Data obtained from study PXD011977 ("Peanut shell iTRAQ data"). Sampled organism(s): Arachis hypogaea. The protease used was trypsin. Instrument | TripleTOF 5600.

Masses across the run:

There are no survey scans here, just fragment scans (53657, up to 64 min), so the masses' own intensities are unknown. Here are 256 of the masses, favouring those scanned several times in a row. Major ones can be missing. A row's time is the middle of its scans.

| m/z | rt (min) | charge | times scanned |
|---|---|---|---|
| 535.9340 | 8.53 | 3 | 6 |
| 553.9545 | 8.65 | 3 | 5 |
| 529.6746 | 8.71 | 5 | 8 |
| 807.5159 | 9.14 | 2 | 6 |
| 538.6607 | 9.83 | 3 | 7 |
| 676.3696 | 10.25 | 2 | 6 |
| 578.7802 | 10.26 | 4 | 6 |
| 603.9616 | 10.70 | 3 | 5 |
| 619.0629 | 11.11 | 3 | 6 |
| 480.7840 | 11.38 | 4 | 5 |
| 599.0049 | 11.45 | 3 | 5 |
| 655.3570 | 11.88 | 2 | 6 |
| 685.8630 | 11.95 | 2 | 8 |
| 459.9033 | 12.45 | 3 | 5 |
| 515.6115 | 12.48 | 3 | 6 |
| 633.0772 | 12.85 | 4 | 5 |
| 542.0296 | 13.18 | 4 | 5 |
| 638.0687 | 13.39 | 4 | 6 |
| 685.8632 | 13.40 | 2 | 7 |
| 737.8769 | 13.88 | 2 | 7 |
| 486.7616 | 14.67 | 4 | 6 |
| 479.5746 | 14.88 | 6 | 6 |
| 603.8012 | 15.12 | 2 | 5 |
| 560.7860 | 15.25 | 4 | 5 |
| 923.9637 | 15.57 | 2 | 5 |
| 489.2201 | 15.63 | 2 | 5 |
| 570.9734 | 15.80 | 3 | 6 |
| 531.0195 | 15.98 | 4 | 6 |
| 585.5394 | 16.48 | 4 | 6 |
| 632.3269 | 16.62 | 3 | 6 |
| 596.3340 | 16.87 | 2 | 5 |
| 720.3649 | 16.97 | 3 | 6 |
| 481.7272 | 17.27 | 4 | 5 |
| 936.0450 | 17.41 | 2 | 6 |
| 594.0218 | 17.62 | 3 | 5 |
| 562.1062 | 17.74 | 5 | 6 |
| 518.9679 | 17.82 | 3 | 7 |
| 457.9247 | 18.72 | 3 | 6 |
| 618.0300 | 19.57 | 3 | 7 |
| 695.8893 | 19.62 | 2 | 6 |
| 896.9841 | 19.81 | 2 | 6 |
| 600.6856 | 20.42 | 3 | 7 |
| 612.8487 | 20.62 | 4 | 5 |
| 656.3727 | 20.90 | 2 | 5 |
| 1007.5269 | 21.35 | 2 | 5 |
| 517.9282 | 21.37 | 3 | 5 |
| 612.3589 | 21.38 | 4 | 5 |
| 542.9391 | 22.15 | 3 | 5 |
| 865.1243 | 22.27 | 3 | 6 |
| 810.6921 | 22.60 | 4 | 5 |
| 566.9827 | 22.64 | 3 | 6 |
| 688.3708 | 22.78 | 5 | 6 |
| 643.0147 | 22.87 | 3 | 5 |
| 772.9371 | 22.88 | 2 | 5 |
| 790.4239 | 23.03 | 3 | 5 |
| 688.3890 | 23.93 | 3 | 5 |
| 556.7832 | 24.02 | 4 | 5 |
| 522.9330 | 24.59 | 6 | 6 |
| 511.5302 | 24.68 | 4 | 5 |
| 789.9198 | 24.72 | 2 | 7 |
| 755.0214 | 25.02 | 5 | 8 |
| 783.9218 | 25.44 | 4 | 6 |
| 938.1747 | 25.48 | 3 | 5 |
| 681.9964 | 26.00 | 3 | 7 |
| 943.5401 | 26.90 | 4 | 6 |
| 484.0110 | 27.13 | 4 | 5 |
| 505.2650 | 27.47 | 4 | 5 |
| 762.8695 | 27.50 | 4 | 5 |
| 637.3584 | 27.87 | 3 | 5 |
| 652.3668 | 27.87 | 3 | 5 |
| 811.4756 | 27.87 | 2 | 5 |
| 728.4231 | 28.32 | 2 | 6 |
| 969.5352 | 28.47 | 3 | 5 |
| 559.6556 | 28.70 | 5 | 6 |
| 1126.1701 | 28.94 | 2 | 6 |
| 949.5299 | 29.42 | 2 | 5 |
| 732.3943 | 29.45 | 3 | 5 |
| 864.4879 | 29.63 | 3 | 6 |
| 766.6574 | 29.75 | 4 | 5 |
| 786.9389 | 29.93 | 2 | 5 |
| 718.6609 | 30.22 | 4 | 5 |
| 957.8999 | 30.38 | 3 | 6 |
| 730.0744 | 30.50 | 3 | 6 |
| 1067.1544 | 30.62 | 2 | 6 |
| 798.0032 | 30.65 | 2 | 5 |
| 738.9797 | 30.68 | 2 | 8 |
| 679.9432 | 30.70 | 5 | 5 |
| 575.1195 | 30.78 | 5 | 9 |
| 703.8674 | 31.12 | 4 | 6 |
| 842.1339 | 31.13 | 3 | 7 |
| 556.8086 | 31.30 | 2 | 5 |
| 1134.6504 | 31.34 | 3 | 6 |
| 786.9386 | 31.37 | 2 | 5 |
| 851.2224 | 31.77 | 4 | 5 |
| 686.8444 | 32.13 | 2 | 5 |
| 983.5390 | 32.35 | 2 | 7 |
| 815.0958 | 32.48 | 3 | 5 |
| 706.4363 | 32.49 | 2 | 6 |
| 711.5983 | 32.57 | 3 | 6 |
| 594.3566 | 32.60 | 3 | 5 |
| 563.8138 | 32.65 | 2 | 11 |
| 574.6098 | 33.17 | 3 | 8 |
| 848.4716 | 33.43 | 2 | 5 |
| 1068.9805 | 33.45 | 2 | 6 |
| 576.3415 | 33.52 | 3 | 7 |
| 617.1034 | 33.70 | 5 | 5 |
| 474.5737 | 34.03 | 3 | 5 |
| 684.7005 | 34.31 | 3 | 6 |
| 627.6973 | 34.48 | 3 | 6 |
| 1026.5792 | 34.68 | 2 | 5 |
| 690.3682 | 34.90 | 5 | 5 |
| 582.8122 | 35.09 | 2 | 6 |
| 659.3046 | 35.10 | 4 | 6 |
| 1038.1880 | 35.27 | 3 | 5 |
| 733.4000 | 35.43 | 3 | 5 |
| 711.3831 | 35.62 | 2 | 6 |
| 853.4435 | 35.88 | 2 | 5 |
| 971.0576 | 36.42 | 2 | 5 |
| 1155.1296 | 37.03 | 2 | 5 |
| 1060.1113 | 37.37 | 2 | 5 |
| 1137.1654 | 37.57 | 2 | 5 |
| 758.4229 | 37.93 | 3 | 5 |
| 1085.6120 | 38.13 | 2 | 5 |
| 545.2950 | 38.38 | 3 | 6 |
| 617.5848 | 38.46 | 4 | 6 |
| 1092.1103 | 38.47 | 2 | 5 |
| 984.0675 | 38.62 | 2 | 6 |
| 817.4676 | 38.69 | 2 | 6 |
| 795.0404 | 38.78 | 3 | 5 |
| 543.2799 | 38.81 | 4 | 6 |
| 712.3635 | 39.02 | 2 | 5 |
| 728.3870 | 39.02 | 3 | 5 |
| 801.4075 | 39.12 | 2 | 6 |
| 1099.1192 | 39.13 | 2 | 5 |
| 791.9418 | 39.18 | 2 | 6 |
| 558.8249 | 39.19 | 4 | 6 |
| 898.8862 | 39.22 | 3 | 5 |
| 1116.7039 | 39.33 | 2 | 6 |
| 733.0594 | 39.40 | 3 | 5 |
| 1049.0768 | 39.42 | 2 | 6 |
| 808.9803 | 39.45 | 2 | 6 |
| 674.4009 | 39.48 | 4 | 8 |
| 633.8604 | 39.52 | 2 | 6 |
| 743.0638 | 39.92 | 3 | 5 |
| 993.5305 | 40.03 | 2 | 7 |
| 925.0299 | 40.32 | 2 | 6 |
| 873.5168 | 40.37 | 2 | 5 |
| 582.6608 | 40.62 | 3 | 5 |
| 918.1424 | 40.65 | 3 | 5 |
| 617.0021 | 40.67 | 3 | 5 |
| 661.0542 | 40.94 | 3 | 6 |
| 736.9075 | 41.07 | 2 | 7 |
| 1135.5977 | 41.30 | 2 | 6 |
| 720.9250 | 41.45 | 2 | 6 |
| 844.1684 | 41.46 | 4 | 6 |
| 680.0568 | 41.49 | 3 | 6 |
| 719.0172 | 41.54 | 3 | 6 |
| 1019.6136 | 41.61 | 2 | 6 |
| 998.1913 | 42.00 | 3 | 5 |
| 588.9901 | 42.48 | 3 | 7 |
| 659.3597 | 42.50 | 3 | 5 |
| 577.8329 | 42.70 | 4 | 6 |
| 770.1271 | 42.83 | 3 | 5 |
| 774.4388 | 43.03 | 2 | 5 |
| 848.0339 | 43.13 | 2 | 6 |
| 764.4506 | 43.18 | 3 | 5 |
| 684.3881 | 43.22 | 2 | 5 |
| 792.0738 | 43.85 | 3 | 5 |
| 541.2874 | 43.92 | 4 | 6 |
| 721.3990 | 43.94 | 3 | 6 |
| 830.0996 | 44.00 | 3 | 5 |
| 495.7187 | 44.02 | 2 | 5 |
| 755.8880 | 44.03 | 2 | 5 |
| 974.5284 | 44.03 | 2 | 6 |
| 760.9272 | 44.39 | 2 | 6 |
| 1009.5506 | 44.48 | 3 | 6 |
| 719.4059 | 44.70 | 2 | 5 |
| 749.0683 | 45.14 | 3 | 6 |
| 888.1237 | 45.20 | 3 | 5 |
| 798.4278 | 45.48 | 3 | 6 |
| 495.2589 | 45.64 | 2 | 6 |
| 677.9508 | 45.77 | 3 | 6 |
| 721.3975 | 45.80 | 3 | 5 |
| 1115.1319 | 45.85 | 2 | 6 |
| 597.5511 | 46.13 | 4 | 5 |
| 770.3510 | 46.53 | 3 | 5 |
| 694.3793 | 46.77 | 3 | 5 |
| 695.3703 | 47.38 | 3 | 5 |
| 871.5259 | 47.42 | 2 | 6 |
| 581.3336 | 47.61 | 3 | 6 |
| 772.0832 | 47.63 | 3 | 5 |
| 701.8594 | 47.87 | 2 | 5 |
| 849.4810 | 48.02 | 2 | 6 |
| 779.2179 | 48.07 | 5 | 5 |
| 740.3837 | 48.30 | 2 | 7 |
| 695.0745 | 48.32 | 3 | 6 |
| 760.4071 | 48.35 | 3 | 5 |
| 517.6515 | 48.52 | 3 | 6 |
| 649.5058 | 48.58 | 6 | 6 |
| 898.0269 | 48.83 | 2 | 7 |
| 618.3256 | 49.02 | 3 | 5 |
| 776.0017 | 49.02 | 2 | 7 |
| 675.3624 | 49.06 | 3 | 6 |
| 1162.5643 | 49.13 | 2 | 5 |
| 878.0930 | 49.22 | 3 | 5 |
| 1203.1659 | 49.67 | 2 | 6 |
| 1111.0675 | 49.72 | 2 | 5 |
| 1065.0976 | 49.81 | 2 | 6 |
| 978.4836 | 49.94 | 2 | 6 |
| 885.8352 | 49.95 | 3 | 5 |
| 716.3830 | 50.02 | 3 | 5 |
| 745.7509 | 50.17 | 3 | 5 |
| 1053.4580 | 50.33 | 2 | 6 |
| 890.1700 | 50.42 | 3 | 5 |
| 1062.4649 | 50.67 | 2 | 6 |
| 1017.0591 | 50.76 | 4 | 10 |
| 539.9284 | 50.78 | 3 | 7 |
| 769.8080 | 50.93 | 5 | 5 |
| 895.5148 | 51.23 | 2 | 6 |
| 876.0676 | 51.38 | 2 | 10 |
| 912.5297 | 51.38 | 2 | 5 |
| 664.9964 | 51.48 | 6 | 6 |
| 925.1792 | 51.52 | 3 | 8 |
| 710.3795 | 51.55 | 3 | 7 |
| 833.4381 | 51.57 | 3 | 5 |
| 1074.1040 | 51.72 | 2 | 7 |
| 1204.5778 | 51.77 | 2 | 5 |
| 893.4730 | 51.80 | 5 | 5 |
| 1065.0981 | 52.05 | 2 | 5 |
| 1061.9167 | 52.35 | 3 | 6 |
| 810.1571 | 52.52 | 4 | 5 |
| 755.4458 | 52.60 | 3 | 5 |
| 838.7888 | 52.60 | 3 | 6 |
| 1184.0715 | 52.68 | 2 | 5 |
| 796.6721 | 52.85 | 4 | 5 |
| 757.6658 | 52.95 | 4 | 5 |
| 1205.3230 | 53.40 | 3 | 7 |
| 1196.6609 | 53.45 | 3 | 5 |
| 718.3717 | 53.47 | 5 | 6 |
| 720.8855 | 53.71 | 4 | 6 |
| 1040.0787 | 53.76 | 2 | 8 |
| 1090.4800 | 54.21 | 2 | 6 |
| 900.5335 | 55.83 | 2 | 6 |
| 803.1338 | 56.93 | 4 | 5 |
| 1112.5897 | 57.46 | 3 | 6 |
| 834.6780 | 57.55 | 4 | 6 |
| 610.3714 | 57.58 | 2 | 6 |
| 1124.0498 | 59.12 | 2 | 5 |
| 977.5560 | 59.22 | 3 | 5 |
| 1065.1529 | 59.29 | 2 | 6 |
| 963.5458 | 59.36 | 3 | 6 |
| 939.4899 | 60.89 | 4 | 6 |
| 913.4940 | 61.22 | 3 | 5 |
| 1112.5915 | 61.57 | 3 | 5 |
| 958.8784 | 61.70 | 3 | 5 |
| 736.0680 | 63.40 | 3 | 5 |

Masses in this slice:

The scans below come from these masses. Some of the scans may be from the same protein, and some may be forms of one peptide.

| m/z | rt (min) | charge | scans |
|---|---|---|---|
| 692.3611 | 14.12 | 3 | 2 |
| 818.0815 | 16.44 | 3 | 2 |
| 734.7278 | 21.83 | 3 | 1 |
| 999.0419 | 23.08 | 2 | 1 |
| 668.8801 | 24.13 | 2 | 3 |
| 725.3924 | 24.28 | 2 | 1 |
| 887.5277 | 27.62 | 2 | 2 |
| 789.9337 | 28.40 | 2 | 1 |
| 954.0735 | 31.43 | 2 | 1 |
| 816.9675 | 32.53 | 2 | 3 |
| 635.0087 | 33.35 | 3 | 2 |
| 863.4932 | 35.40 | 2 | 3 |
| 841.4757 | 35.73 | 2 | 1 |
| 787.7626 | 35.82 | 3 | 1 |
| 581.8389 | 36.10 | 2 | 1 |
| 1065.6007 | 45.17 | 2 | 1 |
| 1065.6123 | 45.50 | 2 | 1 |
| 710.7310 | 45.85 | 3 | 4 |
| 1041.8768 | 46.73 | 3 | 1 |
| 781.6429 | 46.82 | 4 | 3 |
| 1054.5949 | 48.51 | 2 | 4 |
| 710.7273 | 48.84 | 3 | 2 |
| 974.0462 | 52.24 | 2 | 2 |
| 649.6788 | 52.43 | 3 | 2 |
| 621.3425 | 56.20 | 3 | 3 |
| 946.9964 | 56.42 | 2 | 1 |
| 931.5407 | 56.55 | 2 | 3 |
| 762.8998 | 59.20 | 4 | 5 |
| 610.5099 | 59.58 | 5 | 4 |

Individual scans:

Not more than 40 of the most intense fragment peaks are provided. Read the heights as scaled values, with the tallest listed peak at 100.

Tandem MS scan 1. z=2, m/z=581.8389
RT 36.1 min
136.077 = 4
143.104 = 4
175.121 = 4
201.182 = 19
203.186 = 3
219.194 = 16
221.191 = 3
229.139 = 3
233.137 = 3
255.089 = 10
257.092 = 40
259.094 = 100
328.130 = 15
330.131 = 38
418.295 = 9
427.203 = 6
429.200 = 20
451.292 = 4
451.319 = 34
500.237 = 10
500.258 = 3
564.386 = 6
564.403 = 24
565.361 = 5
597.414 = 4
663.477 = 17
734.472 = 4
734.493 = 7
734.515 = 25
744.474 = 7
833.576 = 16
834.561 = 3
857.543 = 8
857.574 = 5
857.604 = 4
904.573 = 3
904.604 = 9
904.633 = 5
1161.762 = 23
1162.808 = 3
Assignment: [Acetyl]-ATDVAVLK[iTRAQ8plex]
Posterior probability: 99%
Marked peaks: b3 330.131; y1 451.319; y4 734.515; y2 564.403; b4 429.200; y3 663.477; y5 833.576; b5 500.237

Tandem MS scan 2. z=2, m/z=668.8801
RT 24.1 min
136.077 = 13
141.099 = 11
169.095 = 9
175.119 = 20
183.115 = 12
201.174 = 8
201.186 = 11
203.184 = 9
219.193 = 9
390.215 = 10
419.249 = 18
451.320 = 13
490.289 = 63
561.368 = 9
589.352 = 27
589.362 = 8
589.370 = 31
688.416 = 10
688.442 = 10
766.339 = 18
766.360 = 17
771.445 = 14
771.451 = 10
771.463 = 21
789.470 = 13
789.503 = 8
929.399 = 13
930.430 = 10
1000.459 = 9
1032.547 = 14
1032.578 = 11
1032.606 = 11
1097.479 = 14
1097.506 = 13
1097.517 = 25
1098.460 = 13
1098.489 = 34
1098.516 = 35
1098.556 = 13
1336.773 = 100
Assignment: [iTRAQ8plex]-SSVLESVVGR
Posterior probability: 60%
Marked peaks: p 1336.773; y1 175.119

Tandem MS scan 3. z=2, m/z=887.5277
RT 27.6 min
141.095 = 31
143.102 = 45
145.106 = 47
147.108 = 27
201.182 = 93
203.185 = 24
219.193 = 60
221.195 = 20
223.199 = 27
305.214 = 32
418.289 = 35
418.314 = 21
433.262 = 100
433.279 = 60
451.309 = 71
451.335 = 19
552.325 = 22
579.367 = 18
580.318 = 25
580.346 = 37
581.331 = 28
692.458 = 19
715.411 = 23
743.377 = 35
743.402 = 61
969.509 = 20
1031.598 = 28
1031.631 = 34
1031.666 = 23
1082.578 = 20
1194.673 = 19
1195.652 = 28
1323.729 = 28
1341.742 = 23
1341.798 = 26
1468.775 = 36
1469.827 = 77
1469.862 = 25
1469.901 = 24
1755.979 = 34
Assignment: [iTRAQ8plex]-QFYPELLQK[iTRAQ8plex]
Posterior probability: 99%
Marked peaks: y1 451.309; b3 743.402; b1 433.279; b2 580.346; y6 1031.631; intact tag 305.214; b7 1195.652; b8 1323.729; int(PELLQ) 581.331; y8 1341.798; a3 715.411; b6 1082.578; b5 969.509; y3 692.458; y2 579.367

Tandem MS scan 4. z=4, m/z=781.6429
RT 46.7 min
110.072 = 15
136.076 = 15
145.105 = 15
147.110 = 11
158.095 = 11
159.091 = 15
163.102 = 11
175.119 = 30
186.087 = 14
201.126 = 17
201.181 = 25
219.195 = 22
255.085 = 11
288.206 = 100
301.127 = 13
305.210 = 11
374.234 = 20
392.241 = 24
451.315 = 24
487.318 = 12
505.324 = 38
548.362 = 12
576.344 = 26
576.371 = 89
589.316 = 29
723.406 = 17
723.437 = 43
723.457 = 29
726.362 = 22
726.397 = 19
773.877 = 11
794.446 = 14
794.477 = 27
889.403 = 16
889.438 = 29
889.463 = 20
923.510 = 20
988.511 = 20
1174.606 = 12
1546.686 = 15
Assignment: [iTRAQ8plex]-SLAFAEDGQQLLSGGGDGQVYHWDLR
Posterior probability: 99%
Marked peaks: y2 288.206; b3 576.371; b4 723.437; b2 505.324; y1 175.119; y6 889.438; y4 589.316; b5 794.477; b1 392.241; y5 726.362; b6 923.510; y7 988.511; int(LS) 201.126; immonium Y 136.076; immonium H 110.072; immonium W 159.091; y14 1546.686; int(GQ) 186.087; b2-18 487.318; a3 548.362; y1-17 158.095

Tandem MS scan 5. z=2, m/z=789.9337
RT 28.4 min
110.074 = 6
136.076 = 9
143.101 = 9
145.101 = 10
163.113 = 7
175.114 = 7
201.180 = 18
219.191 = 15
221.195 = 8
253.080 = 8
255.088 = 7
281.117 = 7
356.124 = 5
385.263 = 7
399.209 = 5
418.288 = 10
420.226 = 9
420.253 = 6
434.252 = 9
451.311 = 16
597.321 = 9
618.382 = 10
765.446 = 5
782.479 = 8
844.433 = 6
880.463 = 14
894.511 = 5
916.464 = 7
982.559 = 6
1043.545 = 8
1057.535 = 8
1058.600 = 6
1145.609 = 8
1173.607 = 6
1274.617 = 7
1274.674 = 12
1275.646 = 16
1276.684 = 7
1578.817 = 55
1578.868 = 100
Assignment: [iTRAQ8plex]-EYAEFLHLPR
Posterior probability: 99%
Marked peaks: p 1578.868; y5-17 618.382; immonium Y 136.076; b1 434.252; b2 597.321; y6 782.479; y9 1145.609; b6 1057.535; y3 385.263; y8 982.559; immonium H 110.074; y6-17 765.446

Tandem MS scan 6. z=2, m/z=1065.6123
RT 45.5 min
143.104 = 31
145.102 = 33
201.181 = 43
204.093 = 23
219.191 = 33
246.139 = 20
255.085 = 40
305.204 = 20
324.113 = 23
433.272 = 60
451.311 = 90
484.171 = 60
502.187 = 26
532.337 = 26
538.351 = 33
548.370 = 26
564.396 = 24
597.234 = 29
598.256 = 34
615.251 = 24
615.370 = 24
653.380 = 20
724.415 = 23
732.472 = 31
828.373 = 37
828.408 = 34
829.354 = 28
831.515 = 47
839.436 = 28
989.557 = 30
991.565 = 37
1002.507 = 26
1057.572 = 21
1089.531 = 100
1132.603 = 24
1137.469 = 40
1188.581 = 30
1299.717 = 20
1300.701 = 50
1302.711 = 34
Assignment: [iTRAQ8plex]-QVTVVWDAYEAIK[iTRAQ8plex]
Posterior probability: 90%
Marked peaks: y1 451.311; b1 433.272; b5 831.515; b2 532.337; b3-18 615.370; b7 1132.603; y2 564.396

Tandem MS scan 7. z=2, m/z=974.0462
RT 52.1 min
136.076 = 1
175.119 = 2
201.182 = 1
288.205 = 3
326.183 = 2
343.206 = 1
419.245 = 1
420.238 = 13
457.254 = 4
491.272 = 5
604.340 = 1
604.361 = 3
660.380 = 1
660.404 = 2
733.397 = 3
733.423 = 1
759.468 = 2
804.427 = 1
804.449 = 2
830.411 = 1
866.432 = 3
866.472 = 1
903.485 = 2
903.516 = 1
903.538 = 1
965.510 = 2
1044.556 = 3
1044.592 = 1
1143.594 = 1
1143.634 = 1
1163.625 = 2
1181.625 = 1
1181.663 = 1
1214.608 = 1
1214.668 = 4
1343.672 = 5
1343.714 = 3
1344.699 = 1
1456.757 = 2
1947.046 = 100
Assignment: [iTRAQ8plex]-DAIEAVTLMIENPAR
Posterior probability: 99%
Marked peaks: p 1947.046; b1 420.238; b2 491.272; y4 457.254; y11 1214.668; y12 1343.714; b3 604.361; y9 1044.556; b4 733.397; b5 804.449; p-17^2+ 965.510; y3-17 326.183; y1 175.119; y13 1456.757; b6 903.516; y7 830.411; y3 343.206; y10 1143.634

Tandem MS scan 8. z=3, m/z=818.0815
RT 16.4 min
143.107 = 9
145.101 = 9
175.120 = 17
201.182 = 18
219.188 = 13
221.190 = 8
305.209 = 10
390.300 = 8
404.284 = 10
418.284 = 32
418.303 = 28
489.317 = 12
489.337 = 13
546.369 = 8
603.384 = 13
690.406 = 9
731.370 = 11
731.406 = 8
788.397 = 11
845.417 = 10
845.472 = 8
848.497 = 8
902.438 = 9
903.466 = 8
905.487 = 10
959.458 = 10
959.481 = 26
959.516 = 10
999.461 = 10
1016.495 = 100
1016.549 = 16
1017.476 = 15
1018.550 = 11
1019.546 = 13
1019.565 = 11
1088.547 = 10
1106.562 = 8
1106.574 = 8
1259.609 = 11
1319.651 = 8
Assignment: [iTRAQ8plex]-LAGGSTGGNSSGSVGGGGGPTNMLR
Posterior probability: 99%
Marked peaks: y11 1016.495; b1 418.303; y10 959.481; y1 175.120; b4 603.384; b9 1019.546; b2 489.337; y14 1259.609; y7 788.397; y8 845.417; b8 905.487; y11-17 999.461; b10-18 1088.547; b5 690.406; y9 902.438; a1 390.300; b10 1106.574; b13-18 1319.651

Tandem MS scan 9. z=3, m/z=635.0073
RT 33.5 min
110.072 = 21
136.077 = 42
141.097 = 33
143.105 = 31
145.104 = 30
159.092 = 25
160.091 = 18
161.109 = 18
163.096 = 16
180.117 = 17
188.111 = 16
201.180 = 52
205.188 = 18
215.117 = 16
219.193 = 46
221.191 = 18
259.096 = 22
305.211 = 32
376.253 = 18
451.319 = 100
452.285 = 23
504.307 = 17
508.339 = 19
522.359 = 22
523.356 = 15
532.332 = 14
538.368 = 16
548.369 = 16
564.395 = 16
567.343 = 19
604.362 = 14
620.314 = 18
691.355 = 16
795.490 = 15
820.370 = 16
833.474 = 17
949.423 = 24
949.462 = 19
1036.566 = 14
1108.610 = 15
Assignment: [iTRAQ8plex]-AEDAEEVLSMAK[iTRAQ8plex] at M+2
Posterior probability: 99%
Marked peaks: y1 451.319; intact tag 305.211; b6 949.423; y2 522.359; b1 376.253; b3 620.314; b4 691.355

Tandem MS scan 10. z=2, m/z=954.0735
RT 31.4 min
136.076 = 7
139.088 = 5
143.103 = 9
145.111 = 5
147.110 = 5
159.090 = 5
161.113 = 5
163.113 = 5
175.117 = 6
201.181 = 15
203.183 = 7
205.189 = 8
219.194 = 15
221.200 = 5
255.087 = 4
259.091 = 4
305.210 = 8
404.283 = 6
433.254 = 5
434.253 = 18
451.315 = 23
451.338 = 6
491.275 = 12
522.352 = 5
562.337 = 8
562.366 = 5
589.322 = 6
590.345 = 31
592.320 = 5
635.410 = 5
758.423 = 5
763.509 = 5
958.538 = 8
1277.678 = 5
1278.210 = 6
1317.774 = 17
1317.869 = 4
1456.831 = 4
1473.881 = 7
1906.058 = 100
Assignment: [iTRAQ8plex]-EGVPATVWQLAK[iTRAQ8plex]
Posterior probability: 99%
Marked peaks: b3 590.345; y1 451.315; b1 434.253; y9 1317.774; b2 491.275; a3 562.337; intact tag 305.210; b7 958.538; y11 1473.881; immonium W 159.090; y2 522.352; y4 763.509; b5 758.423; b11 1456.831

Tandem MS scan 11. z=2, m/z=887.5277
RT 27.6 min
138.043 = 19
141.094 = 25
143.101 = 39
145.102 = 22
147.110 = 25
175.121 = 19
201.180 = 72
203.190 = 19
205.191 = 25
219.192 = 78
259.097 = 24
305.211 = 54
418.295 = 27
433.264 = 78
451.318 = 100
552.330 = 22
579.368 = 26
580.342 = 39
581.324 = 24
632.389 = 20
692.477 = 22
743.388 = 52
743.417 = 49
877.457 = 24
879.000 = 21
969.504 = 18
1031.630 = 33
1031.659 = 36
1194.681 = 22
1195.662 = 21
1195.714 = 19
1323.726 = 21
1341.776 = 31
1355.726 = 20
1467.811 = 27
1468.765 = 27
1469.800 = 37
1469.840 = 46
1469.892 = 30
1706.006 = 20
The same precursor as scan 3 and at about the same time. Recurring here: that scan's b3, b5, b7, b8, y1, y2, y6 and y8.
Assignment: [iTRAQ8plex]-QFYPELLQK[iTRAQ8plex]
Posterior probability: 99%
Marked peaks: y1 451.318; b1 433.264; intact tag 305.211; b3 743.417; b2 580.342; y6 1031.630; y8 1341.776; y2 579.368; int(PELLQ) 581.324; y7 1194.681; b8 1323.726; p-17^2+ 879.000; b7 1195.662; b5 969.504

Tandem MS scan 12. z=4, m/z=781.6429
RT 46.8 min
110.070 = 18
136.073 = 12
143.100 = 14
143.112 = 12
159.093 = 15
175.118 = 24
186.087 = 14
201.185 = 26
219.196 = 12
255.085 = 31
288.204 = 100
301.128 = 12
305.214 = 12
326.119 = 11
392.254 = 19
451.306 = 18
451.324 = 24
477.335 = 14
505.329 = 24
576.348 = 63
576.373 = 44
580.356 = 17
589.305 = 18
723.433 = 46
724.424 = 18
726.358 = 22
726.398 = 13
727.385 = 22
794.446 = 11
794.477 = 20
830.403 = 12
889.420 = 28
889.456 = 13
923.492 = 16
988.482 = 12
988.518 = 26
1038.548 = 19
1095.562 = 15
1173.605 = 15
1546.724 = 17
The same precursor as scan 4 and at about the same time. Shared peaks include scan 4's b4, b5, y1, y2, y4, y5, y6 and y7.
Assignment: [iTRAQ8plex]-SLAFAEDGQQLLSGGGDGQVYHWDLR
Posterior probability: 99%
Marked peaks: y2 288.204; b4 723.433; b3 576.373; y6 889.420; y7 988.518; y1 175.118; b2 505.329; y5 726.358; b5 794.477; b7 1038.548; y4 589.305; immonium H 110.070; y14 1546.724; b8 1095.562; immonium W 159.093; int(GQ) 186.087; a2 477.335; immonium Y 136.073; y15^2+ 830.403; intact tag 305.214; int(YH) 301.128

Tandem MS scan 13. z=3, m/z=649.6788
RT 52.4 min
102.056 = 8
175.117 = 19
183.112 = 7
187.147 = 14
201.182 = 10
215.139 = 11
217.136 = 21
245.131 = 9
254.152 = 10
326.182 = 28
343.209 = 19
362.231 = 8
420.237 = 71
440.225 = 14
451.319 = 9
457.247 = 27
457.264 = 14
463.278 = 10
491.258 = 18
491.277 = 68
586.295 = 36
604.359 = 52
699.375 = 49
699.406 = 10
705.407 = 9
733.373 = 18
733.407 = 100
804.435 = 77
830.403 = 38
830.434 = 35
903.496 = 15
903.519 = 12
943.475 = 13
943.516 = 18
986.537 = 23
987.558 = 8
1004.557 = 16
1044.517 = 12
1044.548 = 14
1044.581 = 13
Same neutral mass as scan 7, in a different charge state and at about the same time. Shared peaks include scan 7's b3, b4, b5, b6, y1, y3, y4 and y9.
Assignment: [iTRAQ8plex]-DAIEAVTLMIENPAR
Posterior probability: 99%
Marked peaks: b4 733.407; b5 804.435; b1 420.237; b2 491.277; b3 604.359; y6 699.375; y5 586.295; y7 830.434; y3-17 326.182; y4 457.247; b7-18 986.537; int(LM-28) 217.136; y3 343.209; y1 175.117; y8 943.516; b7 1004.557; y4-17 440.225; y9 1044.548; b6 903.519; int(TL) 215.139; a2 463.278; int(LM) 245.131; a4 705.407; immonium E 102.056

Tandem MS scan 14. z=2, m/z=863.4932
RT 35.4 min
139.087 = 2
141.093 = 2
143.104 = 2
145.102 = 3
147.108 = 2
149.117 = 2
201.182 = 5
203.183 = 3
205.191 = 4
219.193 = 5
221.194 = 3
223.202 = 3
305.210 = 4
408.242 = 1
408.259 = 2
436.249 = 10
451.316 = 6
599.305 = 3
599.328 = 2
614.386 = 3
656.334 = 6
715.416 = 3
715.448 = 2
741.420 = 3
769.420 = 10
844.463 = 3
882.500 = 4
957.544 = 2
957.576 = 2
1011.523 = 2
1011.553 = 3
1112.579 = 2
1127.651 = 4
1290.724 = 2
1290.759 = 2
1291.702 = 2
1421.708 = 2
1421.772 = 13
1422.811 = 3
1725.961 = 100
Assignment: [iTRAQ8plex]-MYGLIETYK[iTRAQ8plex]
Posterior probability: 99%
Marked peaks: p 1725.961; b1 436.249; b4 769.420; y1 451.316; b3 656.334; b5 882.500; intact tag 305.210; y7 1127.651; y4 844.463; y3 715.416; a4 741.420; b6 1011.553; y2 614.386; y8 1290.724; b2 599.328; y5 957.544; a1 408.259; b7 1112.579

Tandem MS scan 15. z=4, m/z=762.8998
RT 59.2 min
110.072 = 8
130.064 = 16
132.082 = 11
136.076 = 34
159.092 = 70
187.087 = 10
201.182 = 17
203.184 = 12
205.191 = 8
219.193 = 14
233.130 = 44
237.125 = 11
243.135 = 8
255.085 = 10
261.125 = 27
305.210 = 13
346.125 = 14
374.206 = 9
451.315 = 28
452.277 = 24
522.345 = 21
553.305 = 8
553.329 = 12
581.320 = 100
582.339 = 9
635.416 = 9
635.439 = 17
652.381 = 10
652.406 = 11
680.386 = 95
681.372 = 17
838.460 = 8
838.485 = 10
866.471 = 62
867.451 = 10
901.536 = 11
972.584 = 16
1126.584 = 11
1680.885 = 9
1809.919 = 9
Assignment: [iTRAQ8plex]-FEVWPYLETYTEDVAHELAK[iTRAQ8plex]
Posterior probability: 99%
Marked peaks: b2 581.320; b3 680.386; immonium W 159.092; b4 866.471; immonium Y 136.076; y1 451.315; b1 452.277; y3 635.439; y6 972.584; int(TED) 346.125; intact tag 305.210; a2 553.329; b6 1126.584; y5 901.536; a3 652.406; y12 1680.885; int(PYL) 374.206; y13 1809.919; int(LE) 243.135; immonium H 110.072

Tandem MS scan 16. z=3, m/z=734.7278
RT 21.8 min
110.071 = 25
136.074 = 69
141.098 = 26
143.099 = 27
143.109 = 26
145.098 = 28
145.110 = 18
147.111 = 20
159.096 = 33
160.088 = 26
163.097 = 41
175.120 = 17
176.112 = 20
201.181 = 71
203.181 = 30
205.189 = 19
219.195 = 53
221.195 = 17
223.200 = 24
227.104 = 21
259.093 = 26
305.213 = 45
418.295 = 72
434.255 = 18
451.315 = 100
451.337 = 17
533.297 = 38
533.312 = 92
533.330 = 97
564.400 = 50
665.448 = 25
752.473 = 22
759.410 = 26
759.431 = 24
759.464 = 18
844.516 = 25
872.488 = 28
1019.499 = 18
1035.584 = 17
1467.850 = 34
Assignment: [iTRAQ8plex]-LDPEIYGDQNSTIK[iTRAQ8plex] at M+1
Posterior probability: 40%
Runners-up: [iTRAQ8plex]-LDPEIYGDQN[Deamidated]STIK[iTRAQ8plex] - 35%; [iTRAQ8plex]-LDPEIYGDQ[Deamidated]NSTIK[iTRAQ8plex] - 10%
Marked peaks (first sequence): y1 451.315; b2 533.330; b1 418.295; immonium Y 136.074; y2 564.400; intact tag 305.213; b5 872.488; b4 759.410; y3 665.448; y4 752.473; b6 1035.584

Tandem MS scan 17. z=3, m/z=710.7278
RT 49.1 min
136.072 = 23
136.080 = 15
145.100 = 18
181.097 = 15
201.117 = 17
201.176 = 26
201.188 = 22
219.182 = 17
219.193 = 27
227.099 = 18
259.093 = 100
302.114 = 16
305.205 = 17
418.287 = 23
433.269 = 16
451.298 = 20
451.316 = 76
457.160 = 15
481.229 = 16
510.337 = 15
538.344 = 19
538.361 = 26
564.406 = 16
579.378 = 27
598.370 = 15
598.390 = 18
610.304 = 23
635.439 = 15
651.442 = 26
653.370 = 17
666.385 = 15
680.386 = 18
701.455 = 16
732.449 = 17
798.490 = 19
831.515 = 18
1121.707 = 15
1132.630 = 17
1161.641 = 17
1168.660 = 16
The same neutral mass as scan 6, in a different charge state, but 4 min later. Recurring here: scan 6's b1, b5, y1 and y2.
Assignment: [iTRAQ8plex]-QVTVVWDAYEAIK[iTRAQ8plex]
Posterior probability: 99%
Marked peaks: y1 451.316; b5 831.515; b7 1132.630; b4 732.449; b1 433.269; y2 564.406; y3 635.439

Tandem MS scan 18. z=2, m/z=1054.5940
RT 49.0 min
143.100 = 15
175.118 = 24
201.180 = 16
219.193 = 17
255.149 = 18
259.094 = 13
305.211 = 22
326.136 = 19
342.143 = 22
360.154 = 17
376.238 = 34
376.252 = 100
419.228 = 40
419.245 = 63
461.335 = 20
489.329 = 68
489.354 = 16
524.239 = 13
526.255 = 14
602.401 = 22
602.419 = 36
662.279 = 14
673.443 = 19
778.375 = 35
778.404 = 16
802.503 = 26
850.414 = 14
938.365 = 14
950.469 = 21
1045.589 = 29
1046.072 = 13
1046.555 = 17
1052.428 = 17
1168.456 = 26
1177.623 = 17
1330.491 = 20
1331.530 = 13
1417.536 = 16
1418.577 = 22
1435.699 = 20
Assignment: [iTRAQ8plex]-AIIAEENLTAPFDFPR
Posterior probability: 99%
Marked peaks: b1 376.252; b2 489.329; y3 419.245; b3 602.419; y6 778.375; b7 1045.589; b5 802.503; y1 175.118; intact tag 305.211; y8 950.469; a2 461.335; y12 1435.699; b4 673.443; y2-17 255.149; int(PFD) 360.154; y10 1177.623; int(EE) 259.094; p-17^2+ 1046.072

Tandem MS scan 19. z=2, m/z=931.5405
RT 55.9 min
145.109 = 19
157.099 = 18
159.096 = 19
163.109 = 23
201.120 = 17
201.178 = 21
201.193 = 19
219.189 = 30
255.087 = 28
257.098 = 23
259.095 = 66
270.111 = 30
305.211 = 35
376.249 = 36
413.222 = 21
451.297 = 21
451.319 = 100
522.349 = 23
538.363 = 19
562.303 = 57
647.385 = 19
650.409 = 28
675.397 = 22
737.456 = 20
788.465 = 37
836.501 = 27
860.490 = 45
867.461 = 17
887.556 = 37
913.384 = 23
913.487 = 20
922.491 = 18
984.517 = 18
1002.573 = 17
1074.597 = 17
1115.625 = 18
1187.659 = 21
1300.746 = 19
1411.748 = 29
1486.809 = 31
Assignment: [iTRAQ8plex]-AADLLVDFFDK[iTRAQ8plex]
Posterior probability: 99%
Marked peaks: y1 451.319; b3 562.303; y4 860.490; b6 887.556; b1 376.249; intact tag 305.211; y10 1486.809; b10 1411.748; b4 675.397; y7 1187.659; y8 1300.746; b7 1002.573; y6 1074.597

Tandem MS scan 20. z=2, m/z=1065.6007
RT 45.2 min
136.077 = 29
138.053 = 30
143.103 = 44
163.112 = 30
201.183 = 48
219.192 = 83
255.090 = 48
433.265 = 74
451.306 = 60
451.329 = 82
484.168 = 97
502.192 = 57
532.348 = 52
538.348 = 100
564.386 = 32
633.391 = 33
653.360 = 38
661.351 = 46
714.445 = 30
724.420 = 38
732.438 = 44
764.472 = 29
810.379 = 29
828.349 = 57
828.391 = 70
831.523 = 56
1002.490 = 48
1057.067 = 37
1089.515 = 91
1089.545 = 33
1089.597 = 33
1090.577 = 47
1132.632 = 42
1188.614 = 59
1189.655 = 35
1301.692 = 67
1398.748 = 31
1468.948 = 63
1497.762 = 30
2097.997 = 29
The same precursor as scan 6 and at about the same time. Recurring here: that scan's b1, b2 and b5.
Assignment: [iTRAQ8plex]-QVTVVWDAYEAIK[iTRAQ8plex]
Posterior probability: 99%
Marked peaks: b1 433.265; b5 831.523; b2 532.348; b7 1132.632; b3 633.391; y9 1398.748; b4-18 714.445; immonium Y 136.077; y4 764.472

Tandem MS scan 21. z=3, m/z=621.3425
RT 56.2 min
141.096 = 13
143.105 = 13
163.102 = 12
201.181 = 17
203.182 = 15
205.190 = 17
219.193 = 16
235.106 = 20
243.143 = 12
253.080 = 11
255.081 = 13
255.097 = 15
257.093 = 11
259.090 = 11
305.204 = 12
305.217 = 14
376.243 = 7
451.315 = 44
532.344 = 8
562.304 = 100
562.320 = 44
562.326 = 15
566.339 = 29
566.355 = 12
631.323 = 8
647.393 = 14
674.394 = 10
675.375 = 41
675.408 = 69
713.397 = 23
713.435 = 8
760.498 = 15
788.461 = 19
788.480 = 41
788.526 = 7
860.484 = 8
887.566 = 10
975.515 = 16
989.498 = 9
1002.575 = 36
The same neutral mass as scan 19, at another charge and at about the same time. Shared peaks include that scan's b1, b4, b6, b7, y1 and y4.
Assignment: [iTRAQ8plex]-AADLLVDFFDK[iTRAQ8plex]
Posterior probability: 99%
Marked peaks: b4 675.408; b3 562.320; y1 451.315; b5 788.480; b7 1002.575; y2 566.339; y5 975.515; b6 887.566; y4 860.484; b1 376.243

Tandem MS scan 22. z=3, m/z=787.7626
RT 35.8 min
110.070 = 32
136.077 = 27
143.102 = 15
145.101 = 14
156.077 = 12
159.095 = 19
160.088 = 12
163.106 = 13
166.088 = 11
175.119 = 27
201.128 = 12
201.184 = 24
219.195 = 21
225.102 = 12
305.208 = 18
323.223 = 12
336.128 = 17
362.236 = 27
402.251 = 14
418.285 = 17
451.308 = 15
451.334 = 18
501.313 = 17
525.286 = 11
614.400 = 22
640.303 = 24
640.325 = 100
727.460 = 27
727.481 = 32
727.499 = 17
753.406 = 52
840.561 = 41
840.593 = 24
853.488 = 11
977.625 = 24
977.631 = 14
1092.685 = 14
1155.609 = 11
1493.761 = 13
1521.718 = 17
Assignment: [iTRAQ8plex]-GYDIVSGGTDN[Deamidated]HLLLVNLR
Posterior probability: 50%
Runners-up: [iTRAQ8plex]-GYDIVSGGTDNHLLLVNLR at M+1 - 40%
Deamidation and a 13C precursor both add about 1 Da.
Marked peaks (first sequence): b3 640.325; b4 753.406; y7 840.561; immonium H 110.070; y6 727.481; b1 362.236; immonium Y 136.077; y1 175.119; y8 977.625; y5 614.400; b12 1521.718; y4 501.313; y3 402.251

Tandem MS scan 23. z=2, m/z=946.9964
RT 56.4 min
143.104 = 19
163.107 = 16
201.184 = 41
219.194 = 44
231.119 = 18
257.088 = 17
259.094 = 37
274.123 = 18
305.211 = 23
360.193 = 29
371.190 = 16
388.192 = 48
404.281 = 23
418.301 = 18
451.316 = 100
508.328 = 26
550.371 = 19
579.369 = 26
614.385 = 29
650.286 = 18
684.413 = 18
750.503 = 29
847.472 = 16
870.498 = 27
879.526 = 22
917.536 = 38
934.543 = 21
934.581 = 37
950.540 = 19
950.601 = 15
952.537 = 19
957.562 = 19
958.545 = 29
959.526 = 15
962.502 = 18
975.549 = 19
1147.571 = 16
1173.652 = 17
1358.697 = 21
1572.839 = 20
Assignment: no confident match

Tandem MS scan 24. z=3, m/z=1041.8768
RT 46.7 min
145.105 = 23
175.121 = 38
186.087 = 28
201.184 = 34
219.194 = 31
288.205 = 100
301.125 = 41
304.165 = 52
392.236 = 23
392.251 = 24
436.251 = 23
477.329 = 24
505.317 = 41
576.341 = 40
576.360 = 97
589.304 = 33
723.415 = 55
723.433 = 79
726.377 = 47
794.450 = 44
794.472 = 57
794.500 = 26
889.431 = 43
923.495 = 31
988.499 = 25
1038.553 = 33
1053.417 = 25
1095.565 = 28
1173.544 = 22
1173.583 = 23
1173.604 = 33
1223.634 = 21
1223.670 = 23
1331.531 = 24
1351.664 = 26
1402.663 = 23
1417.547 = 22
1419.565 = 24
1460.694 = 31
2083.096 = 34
The same neutral mass as scan 4, at another charge and at about the same time. The peaks in common include scan 4's b4, b5, y1, y2, y4, y5, y6 and y7.
Assignment: [iTRAQ8plex]-SLAFAEDGQQLLSGGGDGQVYHWDLR
Posterior probability: 99%
Marked peaks: y2 288.205; b3 576.360; b4 723.433; b5 794.472; y5 726.377; y6 889.431; y1 175.121; b7 1038.553; y4 589.304; b8 1095.565; int(GQ) 186.087; b10 1351.664; y7 988.499; b1 392.251; a2 477.329; y12 1402.663; y9 1173.583; b9 1223.634

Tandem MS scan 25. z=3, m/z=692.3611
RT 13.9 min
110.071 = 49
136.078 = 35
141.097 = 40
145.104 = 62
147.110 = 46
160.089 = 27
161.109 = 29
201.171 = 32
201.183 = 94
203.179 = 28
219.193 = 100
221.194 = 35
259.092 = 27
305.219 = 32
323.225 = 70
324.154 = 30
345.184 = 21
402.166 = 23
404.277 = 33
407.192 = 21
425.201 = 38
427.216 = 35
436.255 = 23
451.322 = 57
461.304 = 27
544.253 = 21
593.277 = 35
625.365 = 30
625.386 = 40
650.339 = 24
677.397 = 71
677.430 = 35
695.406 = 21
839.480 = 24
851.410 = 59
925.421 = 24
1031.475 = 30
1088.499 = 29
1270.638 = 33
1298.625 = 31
Assignment: VSGEQPPETPTIDVSSK[iTRAQ8plex]
Posterior probability: 75%
Marked peaks: y1 451.322; y3 625.386; b9 925.421; y5 839.480

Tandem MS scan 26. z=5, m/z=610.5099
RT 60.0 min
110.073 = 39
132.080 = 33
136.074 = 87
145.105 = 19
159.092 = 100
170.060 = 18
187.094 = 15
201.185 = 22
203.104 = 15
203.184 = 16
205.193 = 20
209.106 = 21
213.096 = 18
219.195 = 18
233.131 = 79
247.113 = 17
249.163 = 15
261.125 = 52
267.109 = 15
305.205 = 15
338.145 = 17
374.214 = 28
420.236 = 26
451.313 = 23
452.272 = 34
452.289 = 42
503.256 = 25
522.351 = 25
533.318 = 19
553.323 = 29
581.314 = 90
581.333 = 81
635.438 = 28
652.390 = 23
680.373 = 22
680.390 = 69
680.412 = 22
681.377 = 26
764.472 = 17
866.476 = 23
The same neutral mass as scan 15, at another charge. Shared peaks include scan 15's b1, b2, b3, b4, y1 and y3.
Assignment: [iTRAQ8plex]-FEVWPYLETYTEDVAHELAK[iTRAQ8plex]
Posterior probability: 90%
Marked peaks: immonium W 159.092; b2 581.314; immonium Y 136.074; b3 680.390; b1 452.289; immonium H 110.073; a2 553.323; y3 635.438; y2 522.351; y1 451.313; b4 866.476; a3 652.390; int(AHE) 338.145; y4 764.472; int(HE) 267.109

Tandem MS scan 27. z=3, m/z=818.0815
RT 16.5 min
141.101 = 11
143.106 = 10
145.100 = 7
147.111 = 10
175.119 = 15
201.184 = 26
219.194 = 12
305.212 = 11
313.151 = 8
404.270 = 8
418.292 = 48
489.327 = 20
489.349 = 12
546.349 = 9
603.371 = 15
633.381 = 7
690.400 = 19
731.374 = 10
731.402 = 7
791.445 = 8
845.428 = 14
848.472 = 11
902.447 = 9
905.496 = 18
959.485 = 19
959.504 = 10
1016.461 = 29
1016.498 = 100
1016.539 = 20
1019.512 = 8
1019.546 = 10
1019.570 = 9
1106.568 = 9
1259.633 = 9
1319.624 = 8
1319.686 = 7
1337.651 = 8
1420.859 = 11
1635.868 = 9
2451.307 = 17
Same precursor as scan 8 and at about the same time. Shared peaks include scan 8's b9, b10, y1, y8, y9, y10, y11 and y14.
Assignment: [iTRAQ8plex]-LAGGSTGGNSSGSVGGGGGPTNMLR
Posterior probability: 99%
Marked peaks: y11 1016.498; b1 418.292; b2 489.327; y10 959.485; b5 690.400; b8 905.496; y1 175.119; b4 603.371; y8 845.428; intact tag 305.212; b7 848.472; b9 1019.546; y6 731.374; y9 902.447; b10 1106.568; y14 1259.633; b3 546.349; b13-18 1319.624; int(PTN) 313.151; b13 1337.651; b6 791.445

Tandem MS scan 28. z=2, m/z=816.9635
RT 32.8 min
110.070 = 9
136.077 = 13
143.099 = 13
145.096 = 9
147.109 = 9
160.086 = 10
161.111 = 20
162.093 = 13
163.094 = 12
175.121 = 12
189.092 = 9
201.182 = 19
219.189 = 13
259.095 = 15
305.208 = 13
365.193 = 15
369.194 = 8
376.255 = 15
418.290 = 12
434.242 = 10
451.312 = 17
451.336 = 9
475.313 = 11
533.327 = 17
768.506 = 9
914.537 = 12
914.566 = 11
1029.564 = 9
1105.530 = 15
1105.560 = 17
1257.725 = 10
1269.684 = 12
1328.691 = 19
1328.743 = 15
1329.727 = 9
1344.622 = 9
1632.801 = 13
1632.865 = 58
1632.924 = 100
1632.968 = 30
Assignment: [iTRAQ8plex]-AVEDQLALLSGGR
Posterior probability: 90%
Marked peaks: p 1632.924; b1 376.255; y9 914.537; y1 175.121; b2 475.313; b9 1257.725; y10 1029.564

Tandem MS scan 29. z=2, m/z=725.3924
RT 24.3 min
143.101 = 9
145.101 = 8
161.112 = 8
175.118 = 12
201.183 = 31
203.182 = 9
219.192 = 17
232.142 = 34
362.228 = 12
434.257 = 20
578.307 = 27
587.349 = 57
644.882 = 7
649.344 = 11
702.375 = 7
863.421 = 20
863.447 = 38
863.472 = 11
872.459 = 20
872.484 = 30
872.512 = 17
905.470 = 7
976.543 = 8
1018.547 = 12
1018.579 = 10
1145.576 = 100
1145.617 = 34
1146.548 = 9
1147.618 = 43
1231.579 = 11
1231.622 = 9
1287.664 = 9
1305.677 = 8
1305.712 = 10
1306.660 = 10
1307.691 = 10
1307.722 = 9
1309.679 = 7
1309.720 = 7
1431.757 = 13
Assignment: [iTRAQ8plex]-GTDAVDILEGR
Posterior probability: 99%
Marked peaks: y5 587.349; b6 863.447; y2 232.142; y8 872.484; b3 578.307; b1 362.228; y1 175.118; b4 649.344; y6 702.375

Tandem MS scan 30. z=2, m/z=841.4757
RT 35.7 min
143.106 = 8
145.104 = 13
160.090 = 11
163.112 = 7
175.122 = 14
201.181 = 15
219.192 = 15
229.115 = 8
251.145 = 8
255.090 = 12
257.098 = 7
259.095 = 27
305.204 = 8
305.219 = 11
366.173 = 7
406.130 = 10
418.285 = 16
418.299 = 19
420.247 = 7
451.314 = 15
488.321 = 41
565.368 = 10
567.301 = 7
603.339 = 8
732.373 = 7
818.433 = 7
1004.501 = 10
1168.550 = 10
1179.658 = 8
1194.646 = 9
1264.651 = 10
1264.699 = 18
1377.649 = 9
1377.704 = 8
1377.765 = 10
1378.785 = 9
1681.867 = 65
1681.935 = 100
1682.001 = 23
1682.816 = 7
Assignment: [iTRAQ8plex]-LFIADTNN[Deamidated]SLIR
Posterior probability: 98%
Marked peaks: y4 488.321; b1 418.299; y1 175.122; y11 1264.651; y9 1004.501; b2 565.368; b8 1194.646; y5 603.339; b10-17 1377.704; y7 818.433

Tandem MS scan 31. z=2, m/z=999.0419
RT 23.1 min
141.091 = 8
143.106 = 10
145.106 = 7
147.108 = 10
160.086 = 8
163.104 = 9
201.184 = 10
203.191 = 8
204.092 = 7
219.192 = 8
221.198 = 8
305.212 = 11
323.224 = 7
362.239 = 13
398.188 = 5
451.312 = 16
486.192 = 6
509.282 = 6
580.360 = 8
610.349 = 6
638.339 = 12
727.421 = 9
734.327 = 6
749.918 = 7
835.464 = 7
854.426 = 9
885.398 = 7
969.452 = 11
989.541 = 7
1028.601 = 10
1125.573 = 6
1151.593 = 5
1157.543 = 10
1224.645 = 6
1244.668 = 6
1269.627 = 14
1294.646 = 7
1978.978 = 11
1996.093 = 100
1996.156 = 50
Assignment: [iTRAQ8plex]-GFESEDSTIFEK[iTRAQ8plex]
Posterior probability: 99%
Marked peaks: y1 451.312; b1 362.239; b3 638.339; b6 969.452; intact tag 305.212; y6 1028.601; b8 1157.543; y3 727.421; b5 854.426; y2 580.360; a3 610.349

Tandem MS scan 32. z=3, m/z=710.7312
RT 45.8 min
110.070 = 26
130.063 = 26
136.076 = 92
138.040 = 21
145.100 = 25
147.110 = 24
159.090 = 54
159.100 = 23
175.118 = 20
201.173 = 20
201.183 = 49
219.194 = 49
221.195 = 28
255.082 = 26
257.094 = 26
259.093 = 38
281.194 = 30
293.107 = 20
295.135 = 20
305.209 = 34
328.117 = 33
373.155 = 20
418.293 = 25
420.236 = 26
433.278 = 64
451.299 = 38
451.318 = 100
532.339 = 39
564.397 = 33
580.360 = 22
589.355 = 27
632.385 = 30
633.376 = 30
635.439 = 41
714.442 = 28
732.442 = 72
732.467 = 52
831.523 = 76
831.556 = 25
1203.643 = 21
Same precursor as scan 17, but 3 min earlier. The peaks in common include scan 17's b1, b5, y1, y2 and y3.
Assignment: [iTRAQ8plex]-QVTVVWDAYEAIK[iTRAQ8plex]
Posterior probability: 99%
Marked peaks: y1 451.318; immonium Y 136.076; b5 831.523; b1 433.278; immonium W 159.090; b4 732.467; y3 635.439; b2 532.339; y2 564.397; b3 633.376; b4-18 714.442

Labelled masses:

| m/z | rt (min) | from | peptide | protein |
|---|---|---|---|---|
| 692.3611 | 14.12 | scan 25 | VSGEQPPETPTIDVSSK[iTRAQ8plex] (uncertain) | UDP-glucuronate decarboxylase (A0A445E4X9), if the peptide is right |
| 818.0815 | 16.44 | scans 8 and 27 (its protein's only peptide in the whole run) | [iTRAQ8plex]-LAGGSTGGNSSGSVGGGGGPTNMLR | MLO (rests on one peptide) |
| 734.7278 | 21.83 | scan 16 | [iTRAQ8plex]-LDPEIYGDQNSTIK[iTRAQ8plex] at M+1 (modification uncertain) | Lipoxygenase (A0A445BFL9) |
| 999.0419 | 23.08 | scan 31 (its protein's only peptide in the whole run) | [iTRAQ8plex]-GFESEDSTIFEK[iTRAQ8plex] | FYVE-type domain-containing protein (A0A445DRQ4) (rests on one peptide) |
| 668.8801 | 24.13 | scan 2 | [iTRAQ8plex]-SSVLESVVGR (uncertain) | Dynamin-related protein 1C (A0A444ZU90), if the peptide is right |
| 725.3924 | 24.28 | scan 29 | [iTRAQ8plex]-GTDAVDILEGR | a variant or close relative of Dynamin-related protein 1C (A0A444ZU90) |
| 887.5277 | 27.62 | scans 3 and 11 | [iTRAQ8plex]-QFYPELLQK[iTRAQ8plex] | Selenium-binding protein (A0A445AAR7) |
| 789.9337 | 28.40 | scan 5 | [iTRAQ8plex]-EYAEFLHLPR | Dynamin-related protein 1C (A0A444ZU90) |
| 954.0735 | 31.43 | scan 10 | [iTRAQ8plex]-EGVPATVWQLAK[iTRAQ8plex] | Lipoxygenase (A0A445BFL9) |
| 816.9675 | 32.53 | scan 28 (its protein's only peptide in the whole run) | [iTRAQ8plex]-AVEDQLALLSGGR | OTU domain-containing protein (A0A445CMB4) (rests on one peptide) |
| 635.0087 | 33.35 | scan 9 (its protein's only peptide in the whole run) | [iTRAQ8plex]-AEDAEEVLSMAK[iTRAQ8plex] at M+2 | FYVE-type domain-containing protein (A0A445DRQ4) (rests on one peptide) |
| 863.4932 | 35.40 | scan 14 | [iTRAQ8plex]-MYGLIETYK[iTRAQ8plex] | Sucrose synthase (A0A445EPP4) |
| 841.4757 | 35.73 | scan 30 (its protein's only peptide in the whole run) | [iTRAQ8plex]-LFIADTNN[Deamidated]SLIR | Thioredoxin domain-containing protein (A0A445CN95) (rests on one peptide) |
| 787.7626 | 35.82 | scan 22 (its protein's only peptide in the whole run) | [iTRAQ8plex]-GYDIVSGGTDN[Deamidated]HLLLVNLR (uncertain) | Serine hydroxymethyltransferase (A0A444Y9V9) (rests on one peptide) |
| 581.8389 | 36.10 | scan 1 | [Acetyl]-ATDVAVLK[iTRAQ8plex] | Selenium-binding protein (A0A445AAR7) |
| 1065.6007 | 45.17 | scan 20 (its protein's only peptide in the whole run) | [iTRAQ8plex]-QVTVVWDAYEAIK[iTRAQ8plex] | UDP-glucose 6-dehydrogenase (A0A445D5C7) (rests on one peptide) |
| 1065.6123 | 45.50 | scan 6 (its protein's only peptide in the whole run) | [iTRAQ8plex]-QVTVVWDAYEAIK[iTRAQ8plex] | UDP-glucose 6-dehydrogenase (A0A445D5C7) (rests on one peptide) |
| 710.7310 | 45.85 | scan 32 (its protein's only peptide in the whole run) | [iTRAQ8plex]-QVTVVWDAYEAIK[iTRAQ8plex] | UDP-glucose 6-dehydrogenase (A0A445D5C7) (rests on one peptide) |
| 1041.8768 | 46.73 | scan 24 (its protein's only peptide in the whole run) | [iTRAQ8plex]-SLAFAEDGQQLLSGGGDGQVYHWDLR | U3 small nucleolar RNA-associated protein 18 homolog (A0A445C8Z0) (rests on one peptide) |
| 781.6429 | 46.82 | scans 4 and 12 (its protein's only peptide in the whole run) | [iTRAQ8plex]-SLAFAEDGQQLLSGGGDGQVYHWDLR | U3 small nucleolar RNA-associated protein 18 homolog (A0A445C8Z0) (rests on one peptide) |
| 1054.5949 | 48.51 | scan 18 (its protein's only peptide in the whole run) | [iTRAQ8plex]-AIIAEENLTAPFDFPR | EF-hand domain-containing protein (A0A444Z8W2) (rests on one peptide) |
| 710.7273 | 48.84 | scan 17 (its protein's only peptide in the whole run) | [iTRAQ8plex]-QVTVVWDAYEAIK[iTRAQ8plex] | UDP-glucose 6-dehydrogenase (A0A445D5C7) (rests on one peptide) |
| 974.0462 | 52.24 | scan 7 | [iTRAQ8plex]-DAIEAVTLMIENPAR | UDP-glucuronate decarboxylase (A0A445E4X9) |
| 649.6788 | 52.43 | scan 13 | [iTRAQ8plex]-DAIEAVTLMIENPAR | UDP-glucuronate decarboxylase (A0A445E4X9) |
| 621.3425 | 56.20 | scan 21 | [iTRAQ8plex]-AADLLVDFFDK[iTRAQ8plex] | Sucrose synthase (A0A445EPP4) |
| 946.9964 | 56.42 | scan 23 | unlabelled | - |
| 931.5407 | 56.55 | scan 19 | [iTRAQ8plex]-AADLLVDFFDK[iTRAQ8plex] | Sucrose synthase (A0A445EPP4) |
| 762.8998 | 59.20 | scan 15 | [iTRAQ8plex]-FEVWPYLETYTEDVAHELAK[iTRAQ8plex] | Sucrose synthase (A0A445EPP4) |
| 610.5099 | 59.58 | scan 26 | [iTRAQ8plex]-FEVWPYLETYTEDVAHELAK[iTRAQ8plex] | Sucrose synthase (A0A445EPP4) |

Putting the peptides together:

- Scans 1, 3 and 11: 2 peptides of Selenium-binding protein (Ahy_B03g068764, A0A445AAR7). These scans cover residues 2-9 and 434-442 of its 494 residues.
- Scans 5 and 29: 2 peptides of Dynamin-related protein 1C (Ahy_B03g062456, A0A444ZU90) or of its close relatives. Scan 2 may belong here too.
- Scans 9 and 31: 2 peptides of FYVE-type domain-containing protein (Ahy_A03g011738, A0A445DRQ4). These scans cover residues 471-482 and 692-703 of its 1236 residues.
- Scans 10 and 16: 2 peptides of Lipoxygenase (Ahy_A09g042344, A0A445BFL9). These scans cover residues 396-409 and 498-509 of its 871 residues.
- Scans 14, 15, 19, 21 and 26: 3 peptides of Sucrose synthase (Ahy_A01g001757, A0A445EPP4). These scans cover residues 381-400, 627-635 and 718-728 of its 806 residues.